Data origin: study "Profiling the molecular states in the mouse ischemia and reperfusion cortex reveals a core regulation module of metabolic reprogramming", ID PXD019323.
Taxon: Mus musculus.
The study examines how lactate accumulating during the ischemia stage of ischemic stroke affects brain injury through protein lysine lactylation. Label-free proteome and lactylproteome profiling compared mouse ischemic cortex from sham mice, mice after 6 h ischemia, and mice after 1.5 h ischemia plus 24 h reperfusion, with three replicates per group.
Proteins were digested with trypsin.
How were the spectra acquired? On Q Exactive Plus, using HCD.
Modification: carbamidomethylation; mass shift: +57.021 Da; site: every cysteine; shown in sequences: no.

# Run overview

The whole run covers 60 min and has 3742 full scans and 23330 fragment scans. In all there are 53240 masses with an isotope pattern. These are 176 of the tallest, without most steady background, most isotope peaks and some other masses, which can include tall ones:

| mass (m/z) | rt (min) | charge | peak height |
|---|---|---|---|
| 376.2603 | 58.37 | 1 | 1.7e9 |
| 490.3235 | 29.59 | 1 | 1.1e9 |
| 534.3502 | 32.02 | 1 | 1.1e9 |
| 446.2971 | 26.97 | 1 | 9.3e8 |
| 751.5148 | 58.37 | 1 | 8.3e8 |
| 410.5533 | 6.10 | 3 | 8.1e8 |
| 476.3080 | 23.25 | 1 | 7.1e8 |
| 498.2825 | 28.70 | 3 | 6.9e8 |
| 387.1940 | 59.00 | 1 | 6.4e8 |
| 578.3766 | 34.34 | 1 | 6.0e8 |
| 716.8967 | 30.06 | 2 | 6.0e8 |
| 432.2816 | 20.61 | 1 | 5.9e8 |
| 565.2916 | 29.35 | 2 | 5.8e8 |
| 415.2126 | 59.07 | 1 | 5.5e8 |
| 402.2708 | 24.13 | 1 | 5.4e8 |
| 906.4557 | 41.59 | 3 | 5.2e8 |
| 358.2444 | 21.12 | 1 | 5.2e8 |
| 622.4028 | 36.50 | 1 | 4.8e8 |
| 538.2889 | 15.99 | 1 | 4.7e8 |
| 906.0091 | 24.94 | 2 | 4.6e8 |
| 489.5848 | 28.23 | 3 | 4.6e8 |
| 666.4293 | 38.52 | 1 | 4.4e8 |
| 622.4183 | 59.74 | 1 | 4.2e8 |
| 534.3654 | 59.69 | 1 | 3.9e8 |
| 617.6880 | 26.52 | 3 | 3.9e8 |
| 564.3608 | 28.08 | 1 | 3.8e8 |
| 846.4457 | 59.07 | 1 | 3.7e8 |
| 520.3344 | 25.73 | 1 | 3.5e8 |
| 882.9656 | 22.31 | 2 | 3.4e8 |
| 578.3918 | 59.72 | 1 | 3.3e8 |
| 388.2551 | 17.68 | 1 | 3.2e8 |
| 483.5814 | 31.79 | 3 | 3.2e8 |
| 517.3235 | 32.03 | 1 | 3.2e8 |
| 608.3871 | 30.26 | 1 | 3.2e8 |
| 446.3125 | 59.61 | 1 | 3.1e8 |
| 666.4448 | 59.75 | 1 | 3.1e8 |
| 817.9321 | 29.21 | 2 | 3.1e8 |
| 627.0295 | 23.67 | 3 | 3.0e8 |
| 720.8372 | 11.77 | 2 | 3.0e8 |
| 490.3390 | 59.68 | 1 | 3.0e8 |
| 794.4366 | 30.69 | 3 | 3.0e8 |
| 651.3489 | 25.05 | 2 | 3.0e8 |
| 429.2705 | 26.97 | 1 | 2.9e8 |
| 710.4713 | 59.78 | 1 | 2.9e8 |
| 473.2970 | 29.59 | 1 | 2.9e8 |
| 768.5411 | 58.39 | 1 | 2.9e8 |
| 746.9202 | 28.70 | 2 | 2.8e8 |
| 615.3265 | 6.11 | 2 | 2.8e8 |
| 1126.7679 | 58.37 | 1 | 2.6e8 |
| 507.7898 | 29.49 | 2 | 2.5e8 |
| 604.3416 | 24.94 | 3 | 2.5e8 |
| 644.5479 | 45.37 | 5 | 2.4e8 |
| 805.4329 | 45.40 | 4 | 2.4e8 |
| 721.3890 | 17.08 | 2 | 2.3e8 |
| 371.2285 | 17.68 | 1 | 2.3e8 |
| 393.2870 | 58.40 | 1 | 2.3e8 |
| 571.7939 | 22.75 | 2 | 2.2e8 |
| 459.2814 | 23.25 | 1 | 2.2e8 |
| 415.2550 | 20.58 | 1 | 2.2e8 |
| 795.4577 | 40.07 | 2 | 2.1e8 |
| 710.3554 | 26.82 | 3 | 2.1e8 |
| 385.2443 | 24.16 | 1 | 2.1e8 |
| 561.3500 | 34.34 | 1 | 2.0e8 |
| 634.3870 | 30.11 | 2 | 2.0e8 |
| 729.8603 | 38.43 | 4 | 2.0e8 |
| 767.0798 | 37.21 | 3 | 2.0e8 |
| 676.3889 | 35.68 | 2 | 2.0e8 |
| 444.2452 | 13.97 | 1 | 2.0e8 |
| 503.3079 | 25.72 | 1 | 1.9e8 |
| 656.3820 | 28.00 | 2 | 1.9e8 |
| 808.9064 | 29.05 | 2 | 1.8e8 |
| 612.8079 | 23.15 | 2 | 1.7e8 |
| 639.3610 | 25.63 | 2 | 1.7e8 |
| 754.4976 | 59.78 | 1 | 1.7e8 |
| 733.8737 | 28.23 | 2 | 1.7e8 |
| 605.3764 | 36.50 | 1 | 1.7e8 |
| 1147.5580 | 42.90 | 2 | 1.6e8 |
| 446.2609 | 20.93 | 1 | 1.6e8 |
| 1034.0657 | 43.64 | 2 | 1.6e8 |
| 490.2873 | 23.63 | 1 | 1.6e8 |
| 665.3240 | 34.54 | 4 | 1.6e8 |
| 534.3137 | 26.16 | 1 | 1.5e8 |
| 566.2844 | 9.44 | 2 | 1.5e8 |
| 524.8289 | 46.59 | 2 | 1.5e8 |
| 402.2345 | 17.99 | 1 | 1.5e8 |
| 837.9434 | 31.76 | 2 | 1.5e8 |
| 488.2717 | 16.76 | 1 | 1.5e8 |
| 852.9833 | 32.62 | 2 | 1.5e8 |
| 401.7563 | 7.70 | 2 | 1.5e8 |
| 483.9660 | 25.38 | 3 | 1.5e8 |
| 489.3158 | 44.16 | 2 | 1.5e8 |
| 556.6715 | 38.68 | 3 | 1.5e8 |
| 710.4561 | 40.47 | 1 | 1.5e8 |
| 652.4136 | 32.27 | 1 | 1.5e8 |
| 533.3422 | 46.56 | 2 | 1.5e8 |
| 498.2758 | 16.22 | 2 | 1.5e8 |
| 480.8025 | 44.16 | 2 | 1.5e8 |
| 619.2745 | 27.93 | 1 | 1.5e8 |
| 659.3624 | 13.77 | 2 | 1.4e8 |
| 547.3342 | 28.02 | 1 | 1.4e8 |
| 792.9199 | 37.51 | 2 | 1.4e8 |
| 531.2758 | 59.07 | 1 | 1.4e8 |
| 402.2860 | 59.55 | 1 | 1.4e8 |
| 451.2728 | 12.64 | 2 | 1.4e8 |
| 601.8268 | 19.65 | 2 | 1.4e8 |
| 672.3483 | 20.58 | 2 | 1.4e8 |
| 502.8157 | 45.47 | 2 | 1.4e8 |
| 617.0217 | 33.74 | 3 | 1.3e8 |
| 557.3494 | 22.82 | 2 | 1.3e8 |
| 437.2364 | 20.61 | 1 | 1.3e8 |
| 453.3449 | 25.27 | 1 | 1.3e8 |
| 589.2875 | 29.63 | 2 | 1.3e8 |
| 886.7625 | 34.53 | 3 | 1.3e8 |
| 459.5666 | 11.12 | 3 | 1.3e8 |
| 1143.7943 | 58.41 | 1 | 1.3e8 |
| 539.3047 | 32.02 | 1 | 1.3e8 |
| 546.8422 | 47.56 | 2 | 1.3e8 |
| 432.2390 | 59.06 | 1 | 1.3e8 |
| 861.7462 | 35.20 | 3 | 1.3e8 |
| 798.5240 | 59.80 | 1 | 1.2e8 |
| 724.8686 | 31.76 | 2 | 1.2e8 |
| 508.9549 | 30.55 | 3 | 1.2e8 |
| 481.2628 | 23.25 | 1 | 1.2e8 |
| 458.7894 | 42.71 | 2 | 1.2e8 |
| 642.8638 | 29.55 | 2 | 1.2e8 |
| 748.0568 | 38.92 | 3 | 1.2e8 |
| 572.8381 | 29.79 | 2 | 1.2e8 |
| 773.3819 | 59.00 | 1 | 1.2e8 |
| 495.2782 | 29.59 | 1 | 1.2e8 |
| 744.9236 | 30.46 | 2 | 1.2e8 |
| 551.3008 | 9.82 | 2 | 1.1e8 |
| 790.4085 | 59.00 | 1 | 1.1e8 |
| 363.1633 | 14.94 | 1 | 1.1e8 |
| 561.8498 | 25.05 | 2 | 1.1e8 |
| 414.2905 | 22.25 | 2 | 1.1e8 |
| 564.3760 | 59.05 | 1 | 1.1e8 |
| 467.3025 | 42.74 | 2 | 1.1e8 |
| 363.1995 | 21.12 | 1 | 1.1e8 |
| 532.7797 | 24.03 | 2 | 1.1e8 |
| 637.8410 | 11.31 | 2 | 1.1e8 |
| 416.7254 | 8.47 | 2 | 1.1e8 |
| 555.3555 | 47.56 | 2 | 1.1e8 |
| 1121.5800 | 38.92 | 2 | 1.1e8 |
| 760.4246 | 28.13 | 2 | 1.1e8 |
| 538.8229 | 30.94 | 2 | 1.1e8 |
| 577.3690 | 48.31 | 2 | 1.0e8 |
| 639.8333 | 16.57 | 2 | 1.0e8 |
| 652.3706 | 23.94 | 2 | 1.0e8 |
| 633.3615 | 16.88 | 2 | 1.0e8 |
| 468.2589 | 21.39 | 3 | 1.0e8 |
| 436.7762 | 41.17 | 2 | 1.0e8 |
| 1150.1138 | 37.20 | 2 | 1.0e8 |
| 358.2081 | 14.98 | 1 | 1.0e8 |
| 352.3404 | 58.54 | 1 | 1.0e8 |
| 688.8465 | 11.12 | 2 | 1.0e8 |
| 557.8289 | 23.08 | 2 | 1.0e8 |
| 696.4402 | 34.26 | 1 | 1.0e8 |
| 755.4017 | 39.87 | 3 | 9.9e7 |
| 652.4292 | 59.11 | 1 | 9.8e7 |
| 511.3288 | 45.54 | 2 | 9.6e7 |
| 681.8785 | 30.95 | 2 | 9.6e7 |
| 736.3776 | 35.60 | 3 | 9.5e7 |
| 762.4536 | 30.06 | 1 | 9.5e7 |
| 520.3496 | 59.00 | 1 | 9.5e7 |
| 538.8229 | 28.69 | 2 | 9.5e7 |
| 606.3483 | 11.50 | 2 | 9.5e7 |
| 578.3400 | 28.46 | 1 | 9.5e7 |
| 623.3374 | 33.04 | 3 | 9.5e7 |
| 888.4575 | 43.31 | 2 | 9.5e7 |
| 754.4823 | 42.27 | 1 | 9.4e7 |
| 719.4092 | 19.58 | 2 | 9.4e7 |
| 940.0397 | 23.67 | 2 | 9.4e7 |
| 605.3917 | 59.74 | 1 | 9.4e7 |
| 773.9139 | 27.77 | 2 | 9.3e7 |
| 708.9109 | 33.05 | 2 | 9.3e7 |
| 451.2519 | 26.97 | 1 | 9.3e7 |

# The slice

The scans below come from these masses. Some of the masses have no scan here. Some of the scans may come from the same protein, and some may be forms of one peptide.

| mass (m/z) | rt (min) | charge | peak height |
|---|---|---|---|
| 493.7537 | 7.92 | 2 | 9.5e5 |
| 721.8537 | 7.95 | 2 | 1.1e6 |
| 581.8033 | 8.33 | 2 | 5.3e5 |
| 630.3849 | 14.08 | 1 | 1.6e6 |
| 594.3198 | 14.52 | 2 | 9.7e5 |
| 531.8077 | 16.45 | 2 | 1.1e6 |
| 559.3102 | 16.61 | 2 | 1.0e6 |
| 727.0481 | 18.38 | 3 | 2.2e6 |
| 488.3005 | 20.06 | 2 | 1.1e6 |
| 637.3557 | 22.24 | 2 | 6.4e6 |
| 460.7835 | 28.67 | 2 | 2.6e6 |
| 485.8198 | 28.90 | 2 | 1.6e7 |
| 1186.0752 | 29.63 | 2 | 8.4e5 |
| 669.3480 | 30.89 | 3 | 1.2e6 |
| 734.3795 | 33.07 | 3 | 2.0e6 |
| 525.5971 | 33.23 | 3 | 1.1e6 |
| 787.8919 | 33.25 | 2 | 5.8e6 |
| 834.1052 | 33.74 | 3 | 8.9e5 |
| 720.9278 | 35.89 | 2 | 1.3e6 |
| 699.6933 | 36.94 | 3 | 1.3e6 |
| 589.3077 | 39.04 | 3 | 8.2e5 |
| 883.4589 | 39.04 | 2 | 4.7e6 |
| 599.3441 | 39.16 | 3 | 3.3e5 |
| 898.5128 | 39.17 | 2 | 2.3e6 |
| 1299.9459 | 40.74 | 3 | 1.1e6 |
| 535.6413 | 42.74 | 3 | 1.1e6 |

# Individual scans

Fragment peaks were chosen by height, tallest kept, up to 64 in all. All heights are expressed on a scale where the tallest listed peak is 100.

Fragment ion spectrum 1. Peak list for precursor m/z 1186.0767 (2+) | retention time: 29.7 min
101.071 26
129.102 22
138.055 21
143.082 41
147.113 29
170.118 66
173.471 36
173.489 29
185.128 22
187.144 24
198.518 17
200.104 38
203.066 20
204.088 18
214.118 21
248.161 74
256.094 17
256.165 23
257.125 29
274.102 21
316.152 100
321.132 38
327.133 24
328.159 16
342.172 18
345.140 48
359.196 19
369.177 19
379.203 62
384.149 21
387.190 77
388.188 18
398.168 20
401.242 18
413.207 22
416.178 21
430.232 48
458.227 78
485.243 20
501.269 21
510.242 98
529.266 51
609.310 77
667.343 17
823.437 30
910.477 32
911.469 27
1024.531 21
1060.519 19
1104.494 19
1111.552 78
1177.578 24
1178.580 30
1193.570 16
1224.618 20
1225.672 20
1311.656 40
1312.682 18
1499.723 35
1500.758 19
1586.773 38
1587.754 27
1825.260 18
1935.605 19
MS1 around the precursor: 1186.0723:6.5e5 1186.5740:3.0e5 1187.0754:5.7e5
Shortlist: {"SDIAAAQQSGMSLSNSK(hib)VMMTK": "90%"}
Identified fragments: 101.071 = imm(Q), 129.102 = y1-18, 143.082 = int. AA, 147.113 = y1, 185.128 = int. IA, 200.104 = int. AQ, 203.066 = b2, 214.118 = int. AAA, 248.161 = y2, 256.165 = int. IAA, 257.125 = int. QQ, 316.152 = b3, 359.196 = a4, 369.177 = b4-18, 379.203 = y3, 387.190 = b4, 401.242 = int. SK(hib)V, 430.232 = a5, 458.227 = b5, 501.269 = a6, 510.242 = y4, 529.266 = b6, 609.310 = y5, 823.437 = y6, 910.477 = y7, 1024.531 = y8, 1104.494 = b21-17^2+, 1111.552 = y9, 1177.578 = parent-17^2+, 1224.618 = y10, 1311.656 = y11, 1499.723 = y13, 1586.773 = y14

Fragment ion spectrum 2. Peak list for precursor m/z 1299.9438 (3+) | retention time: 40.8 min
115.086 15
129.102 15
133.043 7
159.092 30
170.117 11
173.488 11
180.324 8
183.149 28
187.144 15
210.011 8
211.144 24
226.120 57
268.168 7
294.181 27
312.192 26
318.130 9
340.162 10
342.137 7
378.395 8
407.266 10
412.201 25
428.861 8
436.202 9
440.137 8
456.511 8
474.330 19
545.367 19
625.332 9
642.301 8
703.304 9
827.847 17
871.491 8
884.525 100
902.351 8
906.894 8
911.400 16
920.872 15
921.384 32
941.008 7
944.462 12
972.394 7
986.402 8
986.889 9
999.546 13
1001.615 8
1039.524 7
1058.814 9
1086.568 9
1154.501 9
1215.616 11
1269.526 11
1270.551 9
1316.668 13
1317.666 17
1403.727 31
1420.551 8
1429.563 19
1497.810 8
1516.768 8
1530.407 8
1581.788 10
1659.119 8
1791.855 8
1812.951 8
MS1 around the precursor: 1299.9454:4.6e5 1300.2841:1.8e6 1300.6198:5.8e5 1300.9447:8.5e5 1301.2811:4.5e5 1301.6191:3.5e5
Shortlist: {"KFCASGPYGGEDCPQWMVPITISTSEDPNQAK(hib)LK": "35%", "something unlisted": "65%"}
Identified fragments: 129.102 = y1-18, 133.043 = imm(C(cam)), 159.092 = imm(W), 294.181 = int. PIT-18, 312.192 = int. PIT, 318.130 = int. TSE, 340.162 = int. PNQ, 412.201 = int. PQW, 436.202 = b3, 474.330 = y3, 545.367 = y4, 625.332 = int. PNQAK(hib), 827.847 = b15^2+, 884.525 = y7, 911.400 = b8, 920.872 = b16^2+, 986.402 = b17^2+, 999.546 = y8, 1154.501 = b11, 1215.616 = y10, 1269.526 = b12, 1316.668 = y11, 1317.666 = y11 isotope, 1403.727 = y12, 1429.563 = b13, 1516.768 = y13

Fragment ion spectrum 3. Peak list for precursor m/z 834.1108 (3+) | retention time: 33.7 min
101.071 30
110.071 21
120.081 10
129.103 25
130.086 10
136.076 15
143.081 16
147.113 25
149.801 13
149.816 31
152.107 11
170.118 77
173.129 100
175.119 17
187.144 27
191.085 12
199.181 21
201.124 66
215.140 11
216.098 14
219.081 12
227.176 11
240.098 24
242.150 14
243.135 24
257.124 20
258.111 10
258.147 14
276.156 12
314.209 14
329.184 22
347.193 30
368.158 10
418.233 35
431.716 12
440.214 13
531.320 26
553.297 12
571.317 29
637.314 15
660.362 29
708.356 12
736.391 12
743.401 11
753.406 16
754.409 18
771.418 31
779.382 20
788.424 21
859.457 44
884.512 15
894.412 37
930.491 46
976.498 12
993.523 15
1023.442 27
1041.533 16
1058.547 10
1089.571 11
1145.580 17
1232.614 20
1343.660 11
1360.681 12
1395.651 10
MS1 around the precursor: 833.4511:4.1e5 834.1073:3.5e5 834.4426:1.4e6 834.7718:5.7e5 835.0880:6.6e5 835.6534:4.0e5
Shortlist: {"TVLENK(hib)LQQQSSQAAQELAAEK": "90%"}
Identified fragments: 101.071 = imm(Q), 129.103 = y1-18, 130.086 = y1-17, 143.081 = int. AA, 147.113 = y1, 173.129 = a2, 201.124 = b2, 215.140 = int. LE-28, 216.098 = int. QS, 240.098 = int. QE-18, 242.150 = int. LQ, 243.135 = int. LE, 257.124 = int. QQ, 258.111 = int. QE, 258.147 = y2-18, 276.156 = y2, 314.209 = b3, 329.184 = y3-18, 347.193 = y3, 418.233 = y4, 531.320 = y5, 660.362 = y6, 753.406 = b6-18, 754.409 = b6-17, 771.418 = b6, 788.424 = y7, 859.457 = y8, 884.512 = b7, 930.491 = y9, 976.498 = b17-18^2+, 1041.533 = y10-17, 1058.547 = y10, 1145.580 = y11, 1232.614 = y12, 1343.660 = y13-17, 1360.681 = y13

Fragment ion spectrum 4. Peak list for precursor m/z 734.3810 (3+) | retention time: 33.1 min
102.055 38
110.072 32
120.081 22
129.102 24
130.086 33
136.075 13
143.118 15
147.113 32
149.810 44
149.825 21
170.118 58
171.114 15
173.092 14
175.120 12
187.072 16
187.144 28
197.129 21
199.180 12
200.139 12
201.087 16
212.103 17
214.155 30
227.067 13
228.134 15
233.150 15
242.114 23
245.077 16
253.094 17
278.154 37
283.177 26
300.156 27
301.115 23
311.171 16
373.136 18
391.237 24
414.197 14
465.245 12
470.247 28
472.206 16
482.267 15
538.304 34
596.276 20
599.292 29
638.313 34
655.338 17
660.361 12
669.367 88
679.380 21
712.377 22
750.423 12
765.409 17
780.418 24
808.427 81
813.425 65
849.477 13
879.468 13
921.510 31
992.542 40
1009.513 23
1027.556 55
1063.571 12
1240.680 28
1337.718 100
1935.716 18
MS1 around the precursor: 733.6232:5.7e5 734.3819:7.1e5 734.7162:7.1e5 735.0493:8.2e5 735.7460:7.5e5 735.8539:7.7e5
Shortlist: {"LVHDK(hib)ELAAEDEQVFLMK": "90%"}
Identified fragments: 102.055 = imm(E), 110.072 = imm(H), 120.081 = imm(F), 129.102 = y1-18, 130.086 = y1-17, 147.113 = y1, 278.154 = y2, 373.136 = int. DEQ, 391.237 = y3, 465.245 = b4, 472.206 = int. DEQV, 538.304 = y4, 679.380 = b5, 808.427 = b6, 921.510 = b7, 992.542 = b8, 1009.513 = y8, 1063.571 = b9

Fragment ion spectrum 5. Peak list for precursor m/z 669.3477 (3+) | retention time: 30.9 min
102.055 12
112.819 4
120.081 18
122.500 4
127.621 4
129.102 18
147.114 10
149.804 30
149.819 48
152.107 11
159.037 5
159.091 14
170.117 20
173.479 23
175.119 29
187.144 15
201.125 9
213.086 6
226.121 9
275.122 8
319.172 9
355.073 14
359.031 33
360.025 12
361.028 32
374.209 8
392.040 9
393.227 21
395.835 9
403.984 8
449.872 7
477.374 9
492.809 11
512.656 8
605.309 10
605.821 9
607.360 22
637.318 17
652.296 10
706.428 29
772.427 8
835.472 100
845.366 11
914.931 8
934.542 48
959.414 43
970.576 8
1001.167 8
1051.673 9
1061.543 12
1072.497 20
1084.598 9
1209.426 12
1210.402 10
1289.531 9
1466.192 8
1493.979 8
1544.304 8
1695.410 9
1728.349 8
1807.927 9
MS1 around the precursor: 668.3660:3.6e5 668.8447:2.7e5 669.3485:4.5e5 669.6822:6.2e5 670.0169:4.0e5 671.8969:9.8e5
Shortlist: {"KPYPDDENLVEVK(hib)FAR": "90%"}
Identified fragments: 102.055 = imm(E), 120.081 = imm(F), 175.119 = y1, 393.227 = y3, 607.360 = y4, 706.428 = y5, 835.472 = y6, 845.366 = b7, 934.542 = y7, 959.414 = b8, 1072.497 = b9

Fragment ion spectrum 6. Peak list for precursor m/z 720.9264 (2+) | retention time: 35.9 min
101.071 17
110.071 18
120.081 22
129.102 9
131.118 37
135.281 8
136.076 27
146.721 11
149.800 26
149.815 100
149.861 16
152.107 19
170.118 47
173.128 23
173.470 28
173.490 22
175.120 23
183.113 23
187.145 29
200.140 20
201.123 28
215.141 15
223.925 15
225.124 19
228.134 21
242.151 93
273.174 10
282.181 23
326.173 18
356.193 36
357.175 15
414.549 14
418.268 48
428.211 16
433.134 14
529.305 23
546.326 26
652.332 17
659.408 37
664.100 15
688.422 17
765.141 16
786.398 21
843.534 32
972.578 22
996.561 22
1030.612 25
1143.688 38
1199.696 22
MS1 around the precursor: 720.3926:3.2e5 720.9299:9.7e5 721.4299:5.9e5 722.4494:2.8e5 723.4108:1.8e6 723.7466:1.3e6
Shortlist: {"IQNLEALLQK(hib)GK": "80%", "IQNLEALLQKGK(hib)": "10%"}
Identified fragments (first sequence): 101.071 = imm(Q), 129.102 = y1-18, 225.124 = b2-17, 242.151 = b2, 356.193 = b3, 418.268 = y3, 529.305 = y4-17, 546.326 = y4, 652.332 = b6-17, 659.408 = y5, 843.534 = y7, 972.578 = y8, 1199.696 = y10

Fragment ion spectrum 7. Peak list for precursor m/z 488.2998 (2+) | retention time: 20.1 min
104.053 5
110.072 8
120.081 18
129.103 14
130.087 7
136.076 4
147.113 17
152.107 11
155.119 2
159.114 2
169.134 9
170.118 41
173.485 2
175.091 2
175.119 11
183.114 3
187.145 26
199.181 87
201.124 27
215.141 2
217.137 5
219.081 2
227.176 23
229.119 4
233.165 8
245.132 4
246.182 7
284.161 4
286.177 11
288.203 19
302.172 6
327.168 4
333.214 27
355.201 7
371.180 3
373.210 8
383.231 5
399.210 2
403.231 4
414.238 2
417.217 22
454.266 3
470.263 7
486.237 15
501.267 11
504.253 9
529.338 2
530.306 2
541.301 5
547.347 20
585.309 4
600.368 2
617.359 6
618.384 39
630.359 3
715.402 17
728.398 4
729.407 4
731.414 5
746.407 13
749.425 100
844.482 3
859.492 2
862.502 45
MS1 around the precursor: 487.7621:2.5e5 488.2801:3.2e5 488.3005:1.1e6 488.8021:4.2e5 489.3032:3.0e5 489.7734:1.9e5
Shortlist: {"ILMAK(hib)SVK": "90%"}
Identified fragments: 104.053 = imm(M), 129.103 = y1-18, 130.087 = y1-17, 147.113 = y1, 199.181 = a2, 217.137 = int. LM-28, 227.176 = b2, 245.132 = int. LM, 246.182 = y2, 284.161 = int. K(hib)S-18, 286.177 = int. AK(hib), 302.172 = int. K(hib)S, 333.214 = y3, 355.201 = int. AK(hib)S-18, 373.210 = int. AK(hib)S, 417.217 = int. MAK(hib), 504.253 = int. MAK(hib)S, 529.338 = y4-18, 530.306 = int. LMAK(hib), 547.347 = y4, 600.368 = y5-18, 618.384 = y5, 731.414 = y6-18, 749.425 = y6, 862.502 = y7

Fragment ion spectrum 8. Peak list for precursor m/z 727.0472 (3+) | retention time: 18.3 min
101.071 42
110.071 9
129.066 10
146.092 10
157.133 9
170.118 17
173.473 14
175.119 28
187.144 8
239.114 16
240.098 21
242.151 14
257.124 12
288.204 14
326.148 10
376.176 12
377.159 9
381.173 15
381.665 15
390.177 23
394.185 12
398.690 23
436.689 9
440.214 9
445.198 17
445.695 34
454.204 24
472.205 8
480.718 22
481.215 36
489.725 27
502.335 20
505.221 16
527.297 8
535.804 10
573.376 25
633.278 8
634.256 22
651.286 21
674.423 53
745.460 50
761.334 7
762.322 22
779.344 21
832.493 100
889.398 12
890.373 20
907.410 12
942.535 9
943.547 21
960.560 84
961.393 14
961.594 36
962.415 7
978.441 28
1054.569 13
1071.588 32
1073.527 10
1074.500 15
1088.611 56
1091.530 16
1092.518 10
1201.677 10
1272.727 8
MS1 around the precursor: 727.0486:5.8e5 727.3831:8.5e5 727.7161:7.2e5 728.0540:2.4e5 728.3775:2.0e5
Shortlist: {"QQHQEQQALQQSATAK(hib)LR": "90%"}
Identified fragments: 101.071 = a1, 110.071 = imm(H), 175.119 = y1, 239.114 = b2-18, 240.098 = b2-17, 242.151 = int. LQ, 257.124 = b2, 288.204 = y2, 326.148 = b5^2+, 376.176 = b3-18, 377.159 = b3-17, 381.173 = b6-18^2+, 381.665 = b6-17^2+, 390.177 = b6^2+, 394.185 = b3, 445.198 = b7-18^2+, 445.695 = b7-17^2+, 454.204 = b7^2+, 480.718 = b8-18^2+, 481.215 = b8-17^2+, 489.725 = b8^2+, 502.335 = y3, 505.221 = b4-17, 535.804 = y9-18^2+, 573.376 = y4, 633.278 = b5-18, 634.256 = b5-17, 651.286 = b5, 674.423 = y5, 745.460 = y6, 761.334 = b6-18, 762.322 = b6-17, 779.344 = b6, 832.493 = y7, 889.398 = b7-18, 890.373 = b7-17, 907.410 = b7, 942.535 = y8-18, 960.560 = y8, 978.441 = b8, 1071.588 = y9-17, 1073.527 = b9-18, 1074.500 = b9-17, 1088.611 = y9, 1091.530 = b9, 1272.727 = y11

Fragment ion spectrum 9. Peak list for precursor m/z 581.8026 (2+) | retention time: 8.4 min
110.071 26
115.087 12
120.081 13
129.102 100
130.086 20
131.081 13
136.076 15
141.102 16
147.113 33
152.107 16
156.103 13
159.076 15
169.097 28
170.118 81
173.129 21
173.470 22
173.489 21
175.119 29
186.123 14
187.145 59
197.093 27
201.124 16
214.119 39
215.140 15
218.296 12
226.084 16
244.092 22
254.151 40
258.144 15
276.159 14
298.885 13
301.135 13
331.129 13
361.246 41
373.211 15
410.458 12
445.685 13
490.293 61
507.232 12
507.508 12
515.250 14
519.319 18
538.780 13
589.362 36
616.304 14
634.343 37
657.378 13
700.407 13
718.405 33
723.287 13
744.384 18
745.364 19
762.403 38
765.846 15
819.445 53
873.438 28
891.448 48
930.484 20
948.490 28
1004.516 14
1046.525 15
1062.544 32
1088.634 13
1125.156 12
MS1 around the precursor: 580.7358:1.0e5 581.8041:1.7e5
Shortlist: {"ASLEQDSAK(hib)K": "90%"}
Identified fragments: 129.102 = y1-18, 130.086 = y1-17, 131.081 = a2, 147.113 = y1, 159.076 = b2, 254.151 = b3-18, 331.129 = int. QDS, 361.246 = y2, 373.211 = int. SAK(hib), 519.319 = y4, 634.343 = y5, 744.384 = y6-18, 745.364 = y6-17, 762.403 = y6, 873.438 = y7-18, 891.448 = y7, 1004.516 = y8

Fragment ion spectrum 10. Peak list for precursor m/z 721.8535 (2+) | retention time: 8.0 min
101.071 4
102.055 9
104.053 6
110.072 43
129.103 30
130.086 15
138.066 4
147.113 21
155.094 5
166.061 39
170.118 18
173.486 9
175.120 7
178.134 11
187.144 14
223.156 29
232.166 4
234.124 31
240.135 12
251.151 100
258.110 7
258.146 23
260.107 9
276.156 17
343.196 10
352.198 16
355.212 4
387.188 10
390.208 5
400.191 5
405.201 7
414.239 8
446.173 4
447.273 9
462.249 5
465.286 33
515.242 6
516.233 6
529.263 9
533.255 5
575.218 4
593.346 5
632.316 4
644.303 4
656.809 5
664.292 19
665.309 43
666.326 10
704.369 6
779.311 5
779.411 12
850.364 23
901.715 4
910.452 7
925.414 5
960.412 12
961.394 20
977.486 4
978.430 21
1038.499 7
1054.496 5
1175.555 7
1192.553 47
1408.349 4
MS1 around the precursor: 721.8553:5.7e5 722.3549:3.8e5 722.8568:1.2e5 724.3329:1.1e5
Shortlist: {"LHK(hib)QADMQEEK": "90%"}
Identified fragments: 101.071 = imm(Q), 102.055 = imm(E), 104.053 = imm(M), 110.072 = imm(H), 129.103 = y1-18, 130.086 = y1-17, 147.113 = y1, 223.156 = a2, 251.151 = b2, 258.110 = int. QE, 258.146 = y2-18, 260.107 = int. MQ, 276.156 = y2, 343.196 = int. K(hib)Q, 352.198 = int. HK(hib), 387.188 = y3-18, 390.208 = b6^2+, 405.201 = y3, 414.239 = int. K(hib)QA, 446.173 = int. QADM, 447.273 = b3-18, 465.286 = b3, 515.242 = y4-18, 516.233 = y4-17, 529.263 = int. K(hib)QAD, 533.255 = y4, 593.346 = b4, 664.292 = y5, 665.309 = y10^2+, 779.311 = y6, 779.411 = b6, 850.364 = y7, 910.452 = b7, 960.412 = y8-18, 961.394 = y8-17, 978.430 = y8, 1038.499 = b8, 1192.553 = y9

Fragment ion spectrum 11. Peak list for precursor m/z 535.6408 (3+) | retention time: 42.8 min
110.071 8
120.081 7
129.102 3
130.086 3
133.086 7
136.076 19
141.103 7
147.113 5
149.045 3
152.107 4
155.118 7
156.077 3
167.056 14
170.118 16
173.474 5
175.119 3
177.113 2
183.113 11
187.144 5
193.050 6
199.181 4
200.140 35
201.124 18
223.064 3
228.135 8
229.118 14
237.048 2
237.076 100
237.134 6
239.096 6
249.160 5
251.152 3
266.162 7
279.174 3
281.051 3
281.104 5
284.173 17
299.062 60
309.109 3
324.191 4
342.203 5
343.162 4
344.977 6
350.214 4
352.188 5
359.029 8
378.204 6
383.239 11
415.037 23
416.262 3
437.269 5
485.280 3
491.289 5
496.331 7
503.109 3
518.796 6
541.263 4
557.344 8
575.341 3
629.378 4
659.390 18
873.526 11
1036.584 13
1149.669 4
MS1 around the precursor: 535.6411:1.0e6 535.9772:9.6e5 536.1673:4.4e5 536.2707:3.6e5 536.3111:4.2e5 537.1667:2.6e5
Shortlist: {"NLDLLYK(hib)YIVHK": "90%"}
Identified fragments: 110.071 = imm(H), 129.102 = y1-18, 130.086 = y1-17, 136.076 = imm(Y), 147.113 = y1, 200.140 = a2, 228.135 = b2, 266.162 = y2-18, 284.173 = y2, 342.203 = int. LDL, 343.162 = b3, 383.239 = y3, 437.269 = y6^2+, 491.289 = int. LYK(hib), 496.331 = y4, 518.796 = y7^2+, 541.263 = int. YK(hib)Y, 575.341 = y8^2+, 659.390 = y5, 873.526 = y6, 1036.584 = y7, 1149.669 = y8

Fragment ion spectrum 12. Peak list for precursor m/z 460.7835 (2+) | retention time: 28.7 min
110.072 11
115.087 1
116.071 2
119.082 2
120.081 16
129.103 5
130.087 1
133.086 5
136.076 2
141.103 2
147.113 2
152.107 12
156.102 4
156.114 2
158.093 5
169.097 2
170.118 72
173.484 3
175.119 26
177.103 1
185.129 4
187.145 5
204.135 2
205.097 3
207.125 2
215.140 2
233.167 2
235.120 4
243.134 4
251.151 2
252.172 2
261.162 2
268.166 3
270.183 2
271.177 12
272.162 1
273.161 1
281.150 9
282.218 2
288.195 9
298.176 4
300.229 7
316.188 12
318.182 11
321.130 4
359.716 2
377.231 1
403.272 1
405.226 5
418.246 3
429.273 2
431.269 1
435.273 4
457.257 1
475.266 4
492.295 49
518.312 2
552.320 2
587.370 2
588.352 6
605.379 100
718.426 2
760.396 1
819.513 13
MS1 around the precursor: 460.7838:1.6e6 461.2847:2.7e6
Shortlist: {"TK(hib)LGFLR": "90%"}
Identified fragments: 120.081 = imm(F), 158.093 = y1-17, 175.119 = y1, 177.103 = int. GF-28, 205.097 = int. GF, 233.167 = int. FL-28, 261.162 = int. FL, 271.177 = y2-17, 288.195 = a2, 298.176 = b2-18, 316.188 = b2, 318.182 = int. LGF, 418.246 = y3-17, 429.273 = b3, 431.269 = int. LGFL, 435.273 = y3, 475.266 = y4-17, 492.295 = y4, 588.352 = y5-17, 605.379 = y5, 819.513 = y6

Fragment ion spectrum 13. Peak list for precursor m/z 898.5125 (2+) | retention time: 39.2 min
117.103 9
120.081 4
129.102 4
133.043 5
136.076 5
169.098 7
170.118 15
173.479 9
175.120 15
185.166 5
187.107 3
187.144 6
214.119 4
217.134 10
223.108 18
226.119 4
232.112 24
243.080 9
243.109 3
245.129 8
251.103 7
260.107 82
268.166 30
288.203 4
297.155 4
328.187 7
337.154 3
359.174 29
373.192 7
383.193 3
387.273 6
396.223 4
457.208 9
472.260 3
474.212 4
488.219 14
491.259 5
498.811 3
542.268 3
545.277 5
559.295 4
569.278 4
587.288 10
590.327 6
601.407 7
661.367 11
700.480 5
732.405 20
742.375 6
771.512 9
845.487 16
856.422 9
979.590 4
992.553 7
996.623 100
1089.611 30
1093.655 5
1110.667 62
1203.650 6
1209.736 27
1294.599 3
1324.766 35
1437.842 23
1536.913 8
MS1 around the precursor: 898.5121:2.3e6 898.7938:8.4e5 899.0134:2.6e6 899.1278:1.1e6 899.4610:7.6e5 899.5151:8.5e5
Shortlist: {"VCVLDVNPQAVK(hib)VLR": "90%"}
Identified fragments: 133.043 = imm(C(cam)), 175.120 = y1, 214.119 = int. VN, 226.119 = int. PQ, 232.112 = a2, 260.107 = b2, 288.203 = y2, 297.155 = int. PQA, 328.187 = int. VLD, 359.174 = b3, 373.192 = int. CVL, 387.273 = y3, 396.223 = int. PQAV, 472.260 = b4, 488.219 = int. CVLD, 498.811 = y8^2+, 559.295 = a5, 569.278 = b5-18, 587.288 = b5, 601.407 = y4, 700.480 = y5, 771.512 = y6, 979.590 = y8-17, 996.623 = y8, 1110.667 = y9, 1209.736 = y10, 1324.766 = y11, 1437.842 = y12, 1536.913 = y13

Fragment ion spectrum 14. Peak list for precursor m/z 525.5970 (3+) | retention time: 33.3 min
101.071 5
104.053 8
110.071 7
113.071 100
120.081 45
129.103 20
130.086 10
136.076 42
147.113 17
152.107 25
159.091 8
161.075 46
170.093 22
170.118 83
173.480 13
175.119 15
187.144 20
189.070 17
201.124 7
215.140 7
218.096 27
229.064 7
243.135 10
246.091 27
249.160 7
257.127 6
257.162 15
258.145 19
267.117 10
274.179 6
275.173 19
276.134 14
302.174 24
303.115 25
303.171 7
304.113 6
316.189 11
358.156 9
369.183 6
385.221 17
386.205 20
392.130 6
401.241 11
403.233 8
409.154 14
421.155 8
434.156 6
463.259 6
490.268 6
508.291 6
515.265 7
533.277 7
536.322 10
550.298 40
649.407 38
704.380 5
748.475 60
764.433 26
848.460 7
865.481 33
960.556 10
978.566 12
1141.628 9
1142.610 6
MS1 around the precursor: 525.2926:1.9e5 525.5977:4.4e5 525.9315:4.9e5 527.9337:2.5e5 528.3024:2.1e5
Shortlist: {"GMNMYLTK(hib)FQQK": "90%"}
Identified fragments: 101.071 = imm(Q), 104.053 = imm(M), 120.081 = imm(F), 129.103 = y1-18, 130.086 = y1-17, 136.076 = imm(Y), 147.113 = y1, 161.075 = a2, 189.070 = b2, 257.162 = y2-18, 258.145 = y2-17, 275.173 = y2, 303.115 = b3, 385.221 = y3-18, 386.205 = y3-17, 403.233 = y3, 409.154 = int. NMY, 434.156 = b4, 463.259 = int. TK(hib)F, 490.268 = int. K(hib)FQ, 533.277 = y4-17, 550.298 = y4, 764.433 = y5, 848.460 = y6-17, 865.481 = y6, 960.556 = y7-18, 978.566 = y7, 1141.628 = y8

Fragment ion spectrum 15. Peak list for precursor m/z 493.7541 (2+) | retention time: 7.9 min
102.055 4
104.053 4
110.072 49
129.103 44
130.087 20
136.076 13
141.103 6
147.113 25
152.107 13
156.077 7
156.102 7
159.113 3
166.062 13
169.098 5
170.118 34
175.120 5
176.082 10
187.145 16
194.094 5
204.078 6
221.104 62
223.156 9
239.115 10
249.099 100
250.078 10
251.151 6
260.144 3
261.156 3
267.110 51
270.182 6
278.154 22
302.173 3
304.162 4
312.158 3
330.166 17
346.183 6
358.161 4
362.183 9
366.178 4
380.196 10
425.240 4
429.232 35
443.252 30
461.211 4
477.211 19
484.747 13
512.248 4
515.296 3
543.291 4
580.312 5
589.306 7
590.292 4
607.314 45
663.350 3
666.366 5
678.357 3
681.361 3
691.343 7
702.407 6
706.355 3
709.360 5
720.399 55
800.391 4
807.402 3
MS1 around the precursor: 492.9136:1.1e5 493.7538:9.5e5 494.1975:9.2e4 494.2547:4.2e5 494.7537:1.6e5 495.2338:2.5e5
Shortlist: {"EHIDK(hib)MK": "90%"}
Identified fragments: 102.055 = a1, 104.053 = imm(M), 110.072 = imm(H), 129.103 = y1-18, 130.087 = y1-17, 147.113 = y1, 223.156 = int. HI-28, 239.115 = a2, 249.099 = b2-18, 251.151 = int. HI, 260.144 = y2-18, 267.110 = b2, 278.154 = y2, 302.173 = int. DK(hib)-28, 304.162 = y4^2+, 330.166 = int. DK(hib), 346.183 = int. K(hib)M, 362.183 = b3-18, 366.178 = int. HID, 380.196 = b3, 429.232 = y6^2+, 443.252 = int. IDK(hib), 461.211 = int. DK(hib)M, 477.211 = b4-18, 484.747 = parent-18^2+, 580.312 = int. HIDK(hib), 589.306 = y4-18, 590.292 = y4-17, 607.314 = y4, 681.361 = a5, 691.343 = b5-18, 709.360 = b5, 720.399 = y5

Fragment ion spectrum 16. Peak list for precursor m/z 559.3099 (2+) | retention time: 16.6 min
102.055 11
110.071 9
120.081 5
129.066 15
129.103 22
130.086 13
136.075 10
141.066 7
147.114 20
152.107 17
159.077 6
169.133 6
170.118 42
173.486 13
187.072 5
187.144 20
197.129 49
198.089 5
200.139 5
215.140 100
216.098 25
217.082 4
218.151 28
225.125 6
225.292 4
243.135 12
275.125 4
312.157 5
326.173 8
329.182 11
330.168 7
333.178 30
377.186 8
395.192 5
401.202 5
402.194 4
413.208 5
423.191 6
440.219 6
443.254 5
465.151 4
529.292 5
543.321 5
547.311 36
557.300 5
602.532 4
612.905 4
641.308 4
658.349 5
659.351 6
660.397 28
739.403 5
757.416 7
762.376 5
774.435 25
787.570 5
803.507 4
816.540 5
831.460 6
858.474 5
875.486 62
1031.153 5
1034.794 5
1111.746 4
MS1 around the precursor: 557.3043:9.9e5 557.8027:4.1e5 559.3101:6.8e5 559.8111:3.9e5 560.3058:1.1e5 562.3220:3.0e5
Shortlist: {"EITNLK(hib)DAK": "90%"}
Identified fragments: 102.055 = a1, 129.103 = y1-18, 130.086 = y1-17, 147.114 = y1, 159.077 = int. DA-28, 187.072 = int. DA, 198.089 = int. TN-18, 200.139 = y2-18, 215.140 = a2, 216.098 = int. TN, 218.151 = y2, 225.125 = b2-18, 243.135 = b2, 326.173 = b3-18, 329.182 = int. ITN, 330.168 = int. K(hib)D, 333.178 = y3, 401.202 = int. K(hib)DA, 440.219 = b4-18, 443.254 = int. LK(hib)D, 547.311 = y4, 660.397 = y5, 757.416 = y6-17, 774.435 = y6, 875.486 = y7

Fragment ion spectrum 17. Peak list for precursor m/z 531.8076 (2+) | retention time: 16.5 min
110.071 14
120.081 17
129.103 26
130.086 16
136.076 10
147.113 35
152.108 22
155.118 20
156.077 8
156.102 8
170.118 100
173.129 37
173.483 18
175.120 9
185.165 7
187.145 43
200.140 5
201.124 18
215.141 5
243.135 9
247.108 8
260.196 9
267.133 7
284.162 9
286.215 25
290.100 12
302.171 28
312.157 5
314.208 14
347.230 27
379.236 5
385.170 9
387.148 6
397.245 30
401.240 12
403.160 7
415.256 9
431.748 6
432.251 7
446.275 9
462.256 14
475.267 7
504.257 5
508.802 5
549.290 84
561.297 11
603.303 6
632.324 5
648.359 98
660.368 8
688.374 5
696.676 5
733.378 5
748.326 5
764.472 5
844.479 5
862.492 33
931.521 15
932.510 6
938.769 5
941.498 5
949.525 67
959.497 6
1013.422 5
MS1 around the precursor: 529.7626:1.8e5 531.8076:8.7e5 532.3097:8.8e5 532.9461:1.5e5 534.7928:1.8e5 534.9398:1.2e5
Shortlist: {"LSK(hib)VSDSLK": "90%"}
Identified fragments: 129.103 = y1-18, 130.086 = y1-17, 147.113 = y1, 173.129 = a2, 201.124 = b2, 260.196 = y2, 284.162 = int. SK(hib)-18, 286.215 = int. K(hib)V-28, 290.100 = int. SDS, 302.171 = int. SK(hib), 314.208 = int. K(hib)V, 347.230 = y3, 397.245 = b3-18, 401.240 = int. SK(hib)V, 415.256 = b3, 431.748 = y7^2+, 462.256 = y4, 475.267 = y8^2+, 549.290 = y5, 648.359 = y6, 844.479 = y7-18, 862.492 = y7, 931.521 = y8-18, 949.525 = y8

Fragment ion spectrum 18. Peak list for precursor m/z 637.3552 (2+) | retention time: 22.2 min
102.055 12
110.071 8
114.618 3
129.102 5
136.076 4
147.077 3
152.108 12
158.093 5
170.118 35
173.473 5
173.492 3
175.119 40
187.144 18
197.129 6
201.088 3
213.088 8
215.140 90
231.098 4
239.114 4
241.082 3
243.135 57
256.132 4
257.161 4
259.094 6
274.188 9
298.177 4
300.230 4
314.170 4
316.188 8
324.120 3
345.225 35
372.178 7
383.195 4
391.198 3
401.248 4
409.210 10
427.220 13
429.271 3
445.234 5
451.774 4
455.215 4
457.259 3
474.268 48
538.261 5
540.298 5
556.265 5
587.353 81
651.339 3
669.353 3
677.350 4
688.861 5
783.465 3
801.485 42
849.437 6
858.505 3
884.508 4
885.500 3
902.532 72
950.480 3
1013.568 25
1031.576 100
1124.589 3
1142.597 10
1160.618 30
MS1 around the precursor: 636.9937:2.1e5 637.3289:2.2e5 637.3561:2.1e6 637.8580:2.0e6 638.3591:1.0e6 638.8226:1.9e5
Shortlist: {"LEETK(hib)LEAVR": "90%"}
Identified fragments: 102.055 = imm(E), 158.093 = y1-17, 175.119 = y1, 201.088 = int. EA, 213.088 = int. ET-18, 215.140 = a2, 231.098 = int. ET, 241.082 = int. EE-18, 243.135 = b2, 257.161 = y2-17, 259.094 = int. EE, 274.188 = y2, 298.177 = int. TK(hib)-18, 314.170 = int. LEA, 316.188 = int. TK(hib), 345.225 = y3, 372.178 = b3, 401.248 = y6^2+, 429.271 = int. TK(hib)L, 451.774 = y7^2+, 455.215 = b4-18, 474.268 = y4, 587.353 = y5, 669.353 = b5-18, 801.485 = y6, 885.500 = y7-17, 902.532 = y7, 1013.568 = y8-18, 1031.576 = y8, 1160.618 = y9

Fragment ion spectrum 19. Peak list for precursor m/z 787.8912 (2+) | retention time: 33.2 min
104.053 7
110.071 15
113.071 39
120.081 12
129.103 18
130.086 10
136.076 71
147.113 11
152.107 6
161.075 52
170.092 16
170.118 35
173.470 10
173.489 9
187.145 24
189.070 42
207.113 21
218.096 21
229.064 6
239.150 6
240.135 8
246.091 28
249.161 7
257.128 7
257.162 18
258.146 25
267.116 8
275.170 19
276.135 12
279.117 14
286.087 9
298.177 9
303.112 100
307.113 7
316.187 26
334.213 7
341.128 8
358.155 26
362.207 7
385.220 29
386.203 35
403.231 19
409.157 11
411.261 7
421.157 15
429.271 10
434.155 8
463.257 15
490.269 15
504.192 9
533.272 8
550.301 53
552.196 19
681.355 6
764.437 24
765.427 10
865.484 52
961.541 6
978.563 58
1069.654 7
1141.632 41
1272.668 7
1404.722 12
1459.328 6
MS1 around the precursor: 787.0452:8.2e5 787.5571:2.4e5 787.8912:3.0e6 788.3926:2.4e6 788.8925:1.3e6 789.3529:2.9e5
Same neutral mass as scan 14, in a different charge state and at about the same time. Shared peaks include scan 14's y1, y2, y3, y4, y5, y6, y7 and y8.
Shortlist: {"GMNMYLTK(hib)FQQK": "90%"}
Identified fragments: 104.053 = imm(M), 120.081 = imm(F), 129.103 = y1-18, 130.086 = y1-17, 136.076 = imm(Y), 147.113 = y1, 161.075 = a2, 189.070 = b2, 218.096 = int. MN-28, 246.091 = int. MN, 257.128 = int. QQ, 257.162 = y2-18, 258.146 = y2-17, 275.170 = y2, 276.135 = int. FQ, 286.087 = b3-17, 298.177 = int. TK(hib)-18, 303.112 = b3, 316.187 = int. TK(hib), 334.213 = int. K(hib)F-28, 362.207 = int. K(hib)F, 385.220 = y3-18, 386.203 = y3-17, 403.231 = y3, 409.157 = int. NMY, 411.261 = int. LTK(hib)-18, 429.271 = int. LTK(hib), 434.155 = b4, 463.257 = int. TK(hib)F, 490.269 = int. K(hib)FQ, 533.272 = y4-17, 550.301 = y4, 764.437 = y5, 865.484 = y6, 961.541 = y7-17, 978.563 = y7, 1141.632 = y8, 1272.668 = y9

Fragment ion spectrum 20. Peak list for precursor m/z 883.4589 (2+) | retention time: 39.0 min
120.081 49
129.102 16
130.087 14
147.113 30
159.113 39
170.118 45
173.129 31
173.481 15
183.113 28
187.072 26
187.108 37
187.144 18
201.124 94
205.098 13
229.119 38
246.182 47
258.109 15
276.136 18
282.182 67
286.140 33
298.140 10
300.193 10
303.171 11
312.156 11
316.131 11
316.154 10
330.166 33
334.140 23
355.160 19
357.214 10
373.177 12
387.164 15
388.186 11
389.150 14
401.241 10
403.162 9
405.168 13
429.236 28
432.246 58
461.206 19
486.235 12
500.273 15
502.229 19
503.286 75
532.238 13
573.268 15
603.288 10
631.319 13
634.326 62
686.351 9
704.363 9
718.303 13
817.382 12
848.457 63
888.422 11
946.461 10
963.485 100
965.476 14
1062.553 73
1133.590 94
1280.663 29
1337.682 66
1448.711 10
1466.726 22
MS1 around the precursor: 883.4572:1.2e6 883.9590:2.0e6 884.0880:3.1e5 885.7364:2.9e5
Shortlist: {"LSVEGFAVDK(hib)MAGEVK": "90%"}
Identified fragments: 120.081 = imm(F), 129.102 = y1-18, 130.087 = y1-17, 147.113 = y1, 159.113 = int. SV-28, 173.129 = a2, 183.113 = b2-18, 187.072 = int. EG, 187.108 = int. SV, 201.124 = b2, 205.098 = int. GF, 229.119 = int. VE, 246.182 = y2, 258.109 = int. AGE, 276.136 = int. GFA, 282.182 = b3-18, 286.140 = int. VEG, 298.140 = int. SVE-18, 300.193 = b3, 316.131 = int. EGF-18, 316.154 = int. SVE, 330.166 = int. DK(hib), 334.140 = int. EGF, 357.214 = y3-18, 389.150 = int. MAGE, 401.241 = a4, 429.236 = b4, 432.246 = y4, 461.206 = int. DK(hib)M, 500.273 = int. AVDK(hib), 503.286 = y5, 634.326 = y6, 686.351 = b7-18, 704.363 = b7, 848.457 = y7, 946.461 = y8-17, 963.485 = y8, 1062.553 = y9, 1133.590 = y10, 1280.663 = y11, 1337.682 = y12, 1448.711 = y13-18, 1466.726 = y13

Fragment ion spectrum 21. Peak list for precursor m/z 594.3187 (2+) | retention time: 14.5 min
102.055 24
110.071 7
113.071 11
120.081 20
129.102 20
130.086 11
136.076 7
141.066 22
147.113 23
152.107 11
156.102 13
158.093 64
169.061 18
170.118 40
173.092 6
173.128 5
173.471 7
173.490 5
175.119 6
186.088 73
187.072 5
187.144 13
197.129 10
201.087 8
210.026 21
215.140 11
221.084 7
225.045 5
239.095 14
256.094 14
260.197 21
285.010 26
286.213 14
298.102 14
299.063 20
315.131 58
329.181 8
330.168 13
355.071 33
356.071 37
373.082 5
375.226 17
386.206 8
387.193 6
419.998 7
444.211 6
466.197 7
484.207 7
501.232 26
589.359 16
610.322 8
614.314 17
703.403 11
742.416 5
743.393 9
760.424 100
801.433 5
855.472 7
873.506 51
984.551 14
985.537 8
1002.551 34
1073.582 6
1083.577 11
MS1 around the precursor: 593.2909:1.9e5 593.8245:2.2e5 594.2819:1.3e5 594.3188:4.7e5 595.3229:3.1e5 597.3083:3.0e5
Shortlist: {"NAEIGNK(hib)DIK": "90%"}
Identified fragments: 102.055 = imm(E), 129.102 = y1-18, 130.086 = y1-17, 147.113 = y1, 158.093 = a2, 169.061 = b2-17, 173.092 = int. AE-28, 186.088 = b2, 201.087 = int. AE, 260.197 = y2, 298.102 = b3-17, 315.131 = b3, 329.181 = int. NK(hib), 330.168 = int. K(hib)D, 375.226 = y3, 386.206 = int. GNK(hib), 444.211 = int. NK(hib)D, 501.232 = int. GNK(hib)D, 589.359 = y4, 703.403 = y5, 742.416 = y6-18, 743.393 = y6-17, 760.424 = y6, 873.506 = y7, 1002.551 = y8, 1073.582 = y9

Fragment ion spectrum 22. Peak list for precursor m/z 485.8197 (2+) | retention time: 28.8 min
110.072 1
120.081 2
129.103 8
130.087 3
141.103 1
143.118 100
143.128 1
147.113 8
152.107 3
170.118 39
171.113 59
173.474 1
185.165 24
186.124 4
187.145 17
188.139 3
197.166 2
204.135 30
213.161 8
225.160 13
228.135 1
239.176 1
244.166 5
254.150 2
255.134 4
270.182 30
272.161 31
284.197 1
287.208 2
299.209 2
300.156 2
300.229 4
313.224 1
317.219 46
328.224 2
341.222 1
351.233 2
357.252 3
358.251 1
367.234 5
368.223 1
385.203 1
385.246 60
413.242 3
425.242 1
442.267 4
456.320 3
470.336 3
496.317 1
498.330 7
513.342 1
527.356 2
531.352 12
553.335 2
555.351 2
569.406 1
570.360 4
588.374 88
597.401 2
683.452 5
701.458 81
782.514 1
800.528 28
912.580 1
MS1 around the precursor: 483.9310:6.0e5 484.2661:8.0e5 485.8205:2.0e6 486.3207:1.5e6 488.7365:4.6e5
Shortlist: {"GLVLGK(hib)LGK": "90%"}
Identified fragments: 129.103 = y1-18, 130.087 = y1-17, 143.118 = a2, 147.113 = y1, 171.113 = b2, 185.165 = int. LV-28, 186.124 = y2-18, 204.135 = y2, 213.161 = int. LV, 244.166 = int. GK(hib)-28, 270.182 = b3, 272.161 = int. GK(hib), 299.209 = y3-18, 300.229 = int. K(hib)L-28, 317.219 = y3, 328.224 = int. K(hib)L, 351.233 = y6^2+, 385.246 = int. LGK(hib), 442.267 = int. GK(hib)LG, 498.330 = int. LGK(hib)L, 513.342 = y4-18, 531.352 = y4, 588.374 = y5, 701.458 = y6, 800.528 = y7

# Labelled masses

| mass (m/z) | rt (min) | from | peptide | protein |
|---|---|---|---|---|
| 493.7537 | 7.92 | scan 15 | EHIDK(hib)MK | Dync1li2 |
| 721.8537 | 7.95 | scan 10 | LHK(hib)QADMQEEK | Npepps |
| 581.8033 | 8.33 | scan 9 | ASLEQDSAK(hib)K | Eea1 |
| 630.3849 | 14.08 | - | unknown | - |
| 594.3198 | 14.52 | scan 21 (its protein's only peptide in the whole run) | NAEIGNK(hib)DIK | Stt3b (rests on one peptide) |
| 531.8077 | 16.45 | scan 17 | LSK(hib)VSDSLK | Eea1 |
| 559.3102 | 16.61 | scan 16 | EITNLK(hib)DAK | Eea1 |
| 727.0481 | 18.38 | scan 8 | QQHQEQQALQQSATAK(hib)LR | Eea1 |
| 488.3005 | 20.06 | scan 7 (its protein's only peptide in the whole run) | ILMAK(hib)SVK | Carm1 (rests on one peptide) |
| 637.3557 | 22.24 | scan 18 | LEETK(hib)LEAVR | Mpp2 |
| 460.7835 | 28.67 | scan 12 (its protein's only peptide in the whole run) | TK(hib)LGFLR | Stt3a (rests on one peptide) |
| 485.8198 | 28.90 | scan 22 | GLVLGK(hib)LGK | Npepps |
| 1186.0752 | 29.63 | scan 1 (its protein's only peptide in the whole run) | SDIAAAQQSGMSLSNSK(hib)VMMTK | Septin8 (rests on one peptide) |
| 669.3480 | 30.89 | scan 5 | KPYPDDENLVEVK(hib)FAR | Npepps |
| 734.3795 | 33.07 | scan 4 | LVHDK(hib)ELAAEDEQVFLMK | Dync1li2 |
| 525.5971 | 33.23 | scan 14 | GMNMYLTK(hib)FQQK | Npepps |
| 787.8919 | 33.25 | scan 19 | GMNMYLTK(hib)FQQK | Npepps |
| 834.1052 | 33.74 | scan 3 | TVLENK(hib)LQQQSSQAAQELAAEK | Eea1 |
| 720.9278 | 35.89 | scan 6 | IQNLEALLQK(hib)GK (site uncertain) | Eea1 |
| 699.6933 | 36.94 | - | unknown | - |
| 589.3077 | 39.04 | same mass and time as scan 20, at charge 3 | LSVEGFAVDK(hib)MAGEVK | Npepps |
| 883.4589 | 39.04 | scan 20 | LSVEGFAVDK(hib)MAGEVK | Npepps |
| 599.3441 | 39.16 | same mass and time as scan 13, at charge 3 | VCVLDVNPQAVK(hib)VLR | Mpp2 |
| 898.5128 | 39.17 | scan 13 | VCVLDVNPQAVK(hib)VLR | Mpp2 |
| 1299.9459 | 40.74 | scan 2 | KFCASGPYGGEDCPQWMVPITISTSEDPNQAK(hib)LK (only a guess) | Npepps, if the peptide is right |
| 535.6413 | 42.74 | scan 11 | NLDLLYK(hib)YIVHK | Dync1li2 |

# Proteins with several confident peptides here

- Scans 3, 6, 8, 9, 16 and 17: 6 peptides of Early endosome antigen 1 (Eea1, Q8BL66). These scans cover residues 488-505, 525-536, 862-870, 990-1011, 1085-1094 and 1157-1165 of its 1411 residues.
- Scans 4, 11 and 15: 3 peptides of Cytoplasmic dynein 1 light intermediate chain 2 (Dync1li2, Q6PDL0). These scans cover residues 158-164, 279-290 and 348-365 of its 492 residues.
- Scans 5, 10, 14, 19, 20 and 22: 5 peptides of Puromycin-sensitive aminopeptidase (Npepps, Q11011). These scans cover residues 223-238, 461-472, 708-716, 767-777 and 855-870 of its 920 residues. Scan 2 may belong here too.
- Scans 13 and 18: 2 peptides of MAGUK p55 subfamily member 2 (Mpp2, Q9WV34). These scans cover residues 55-64 and 443-457 of its 552 residues.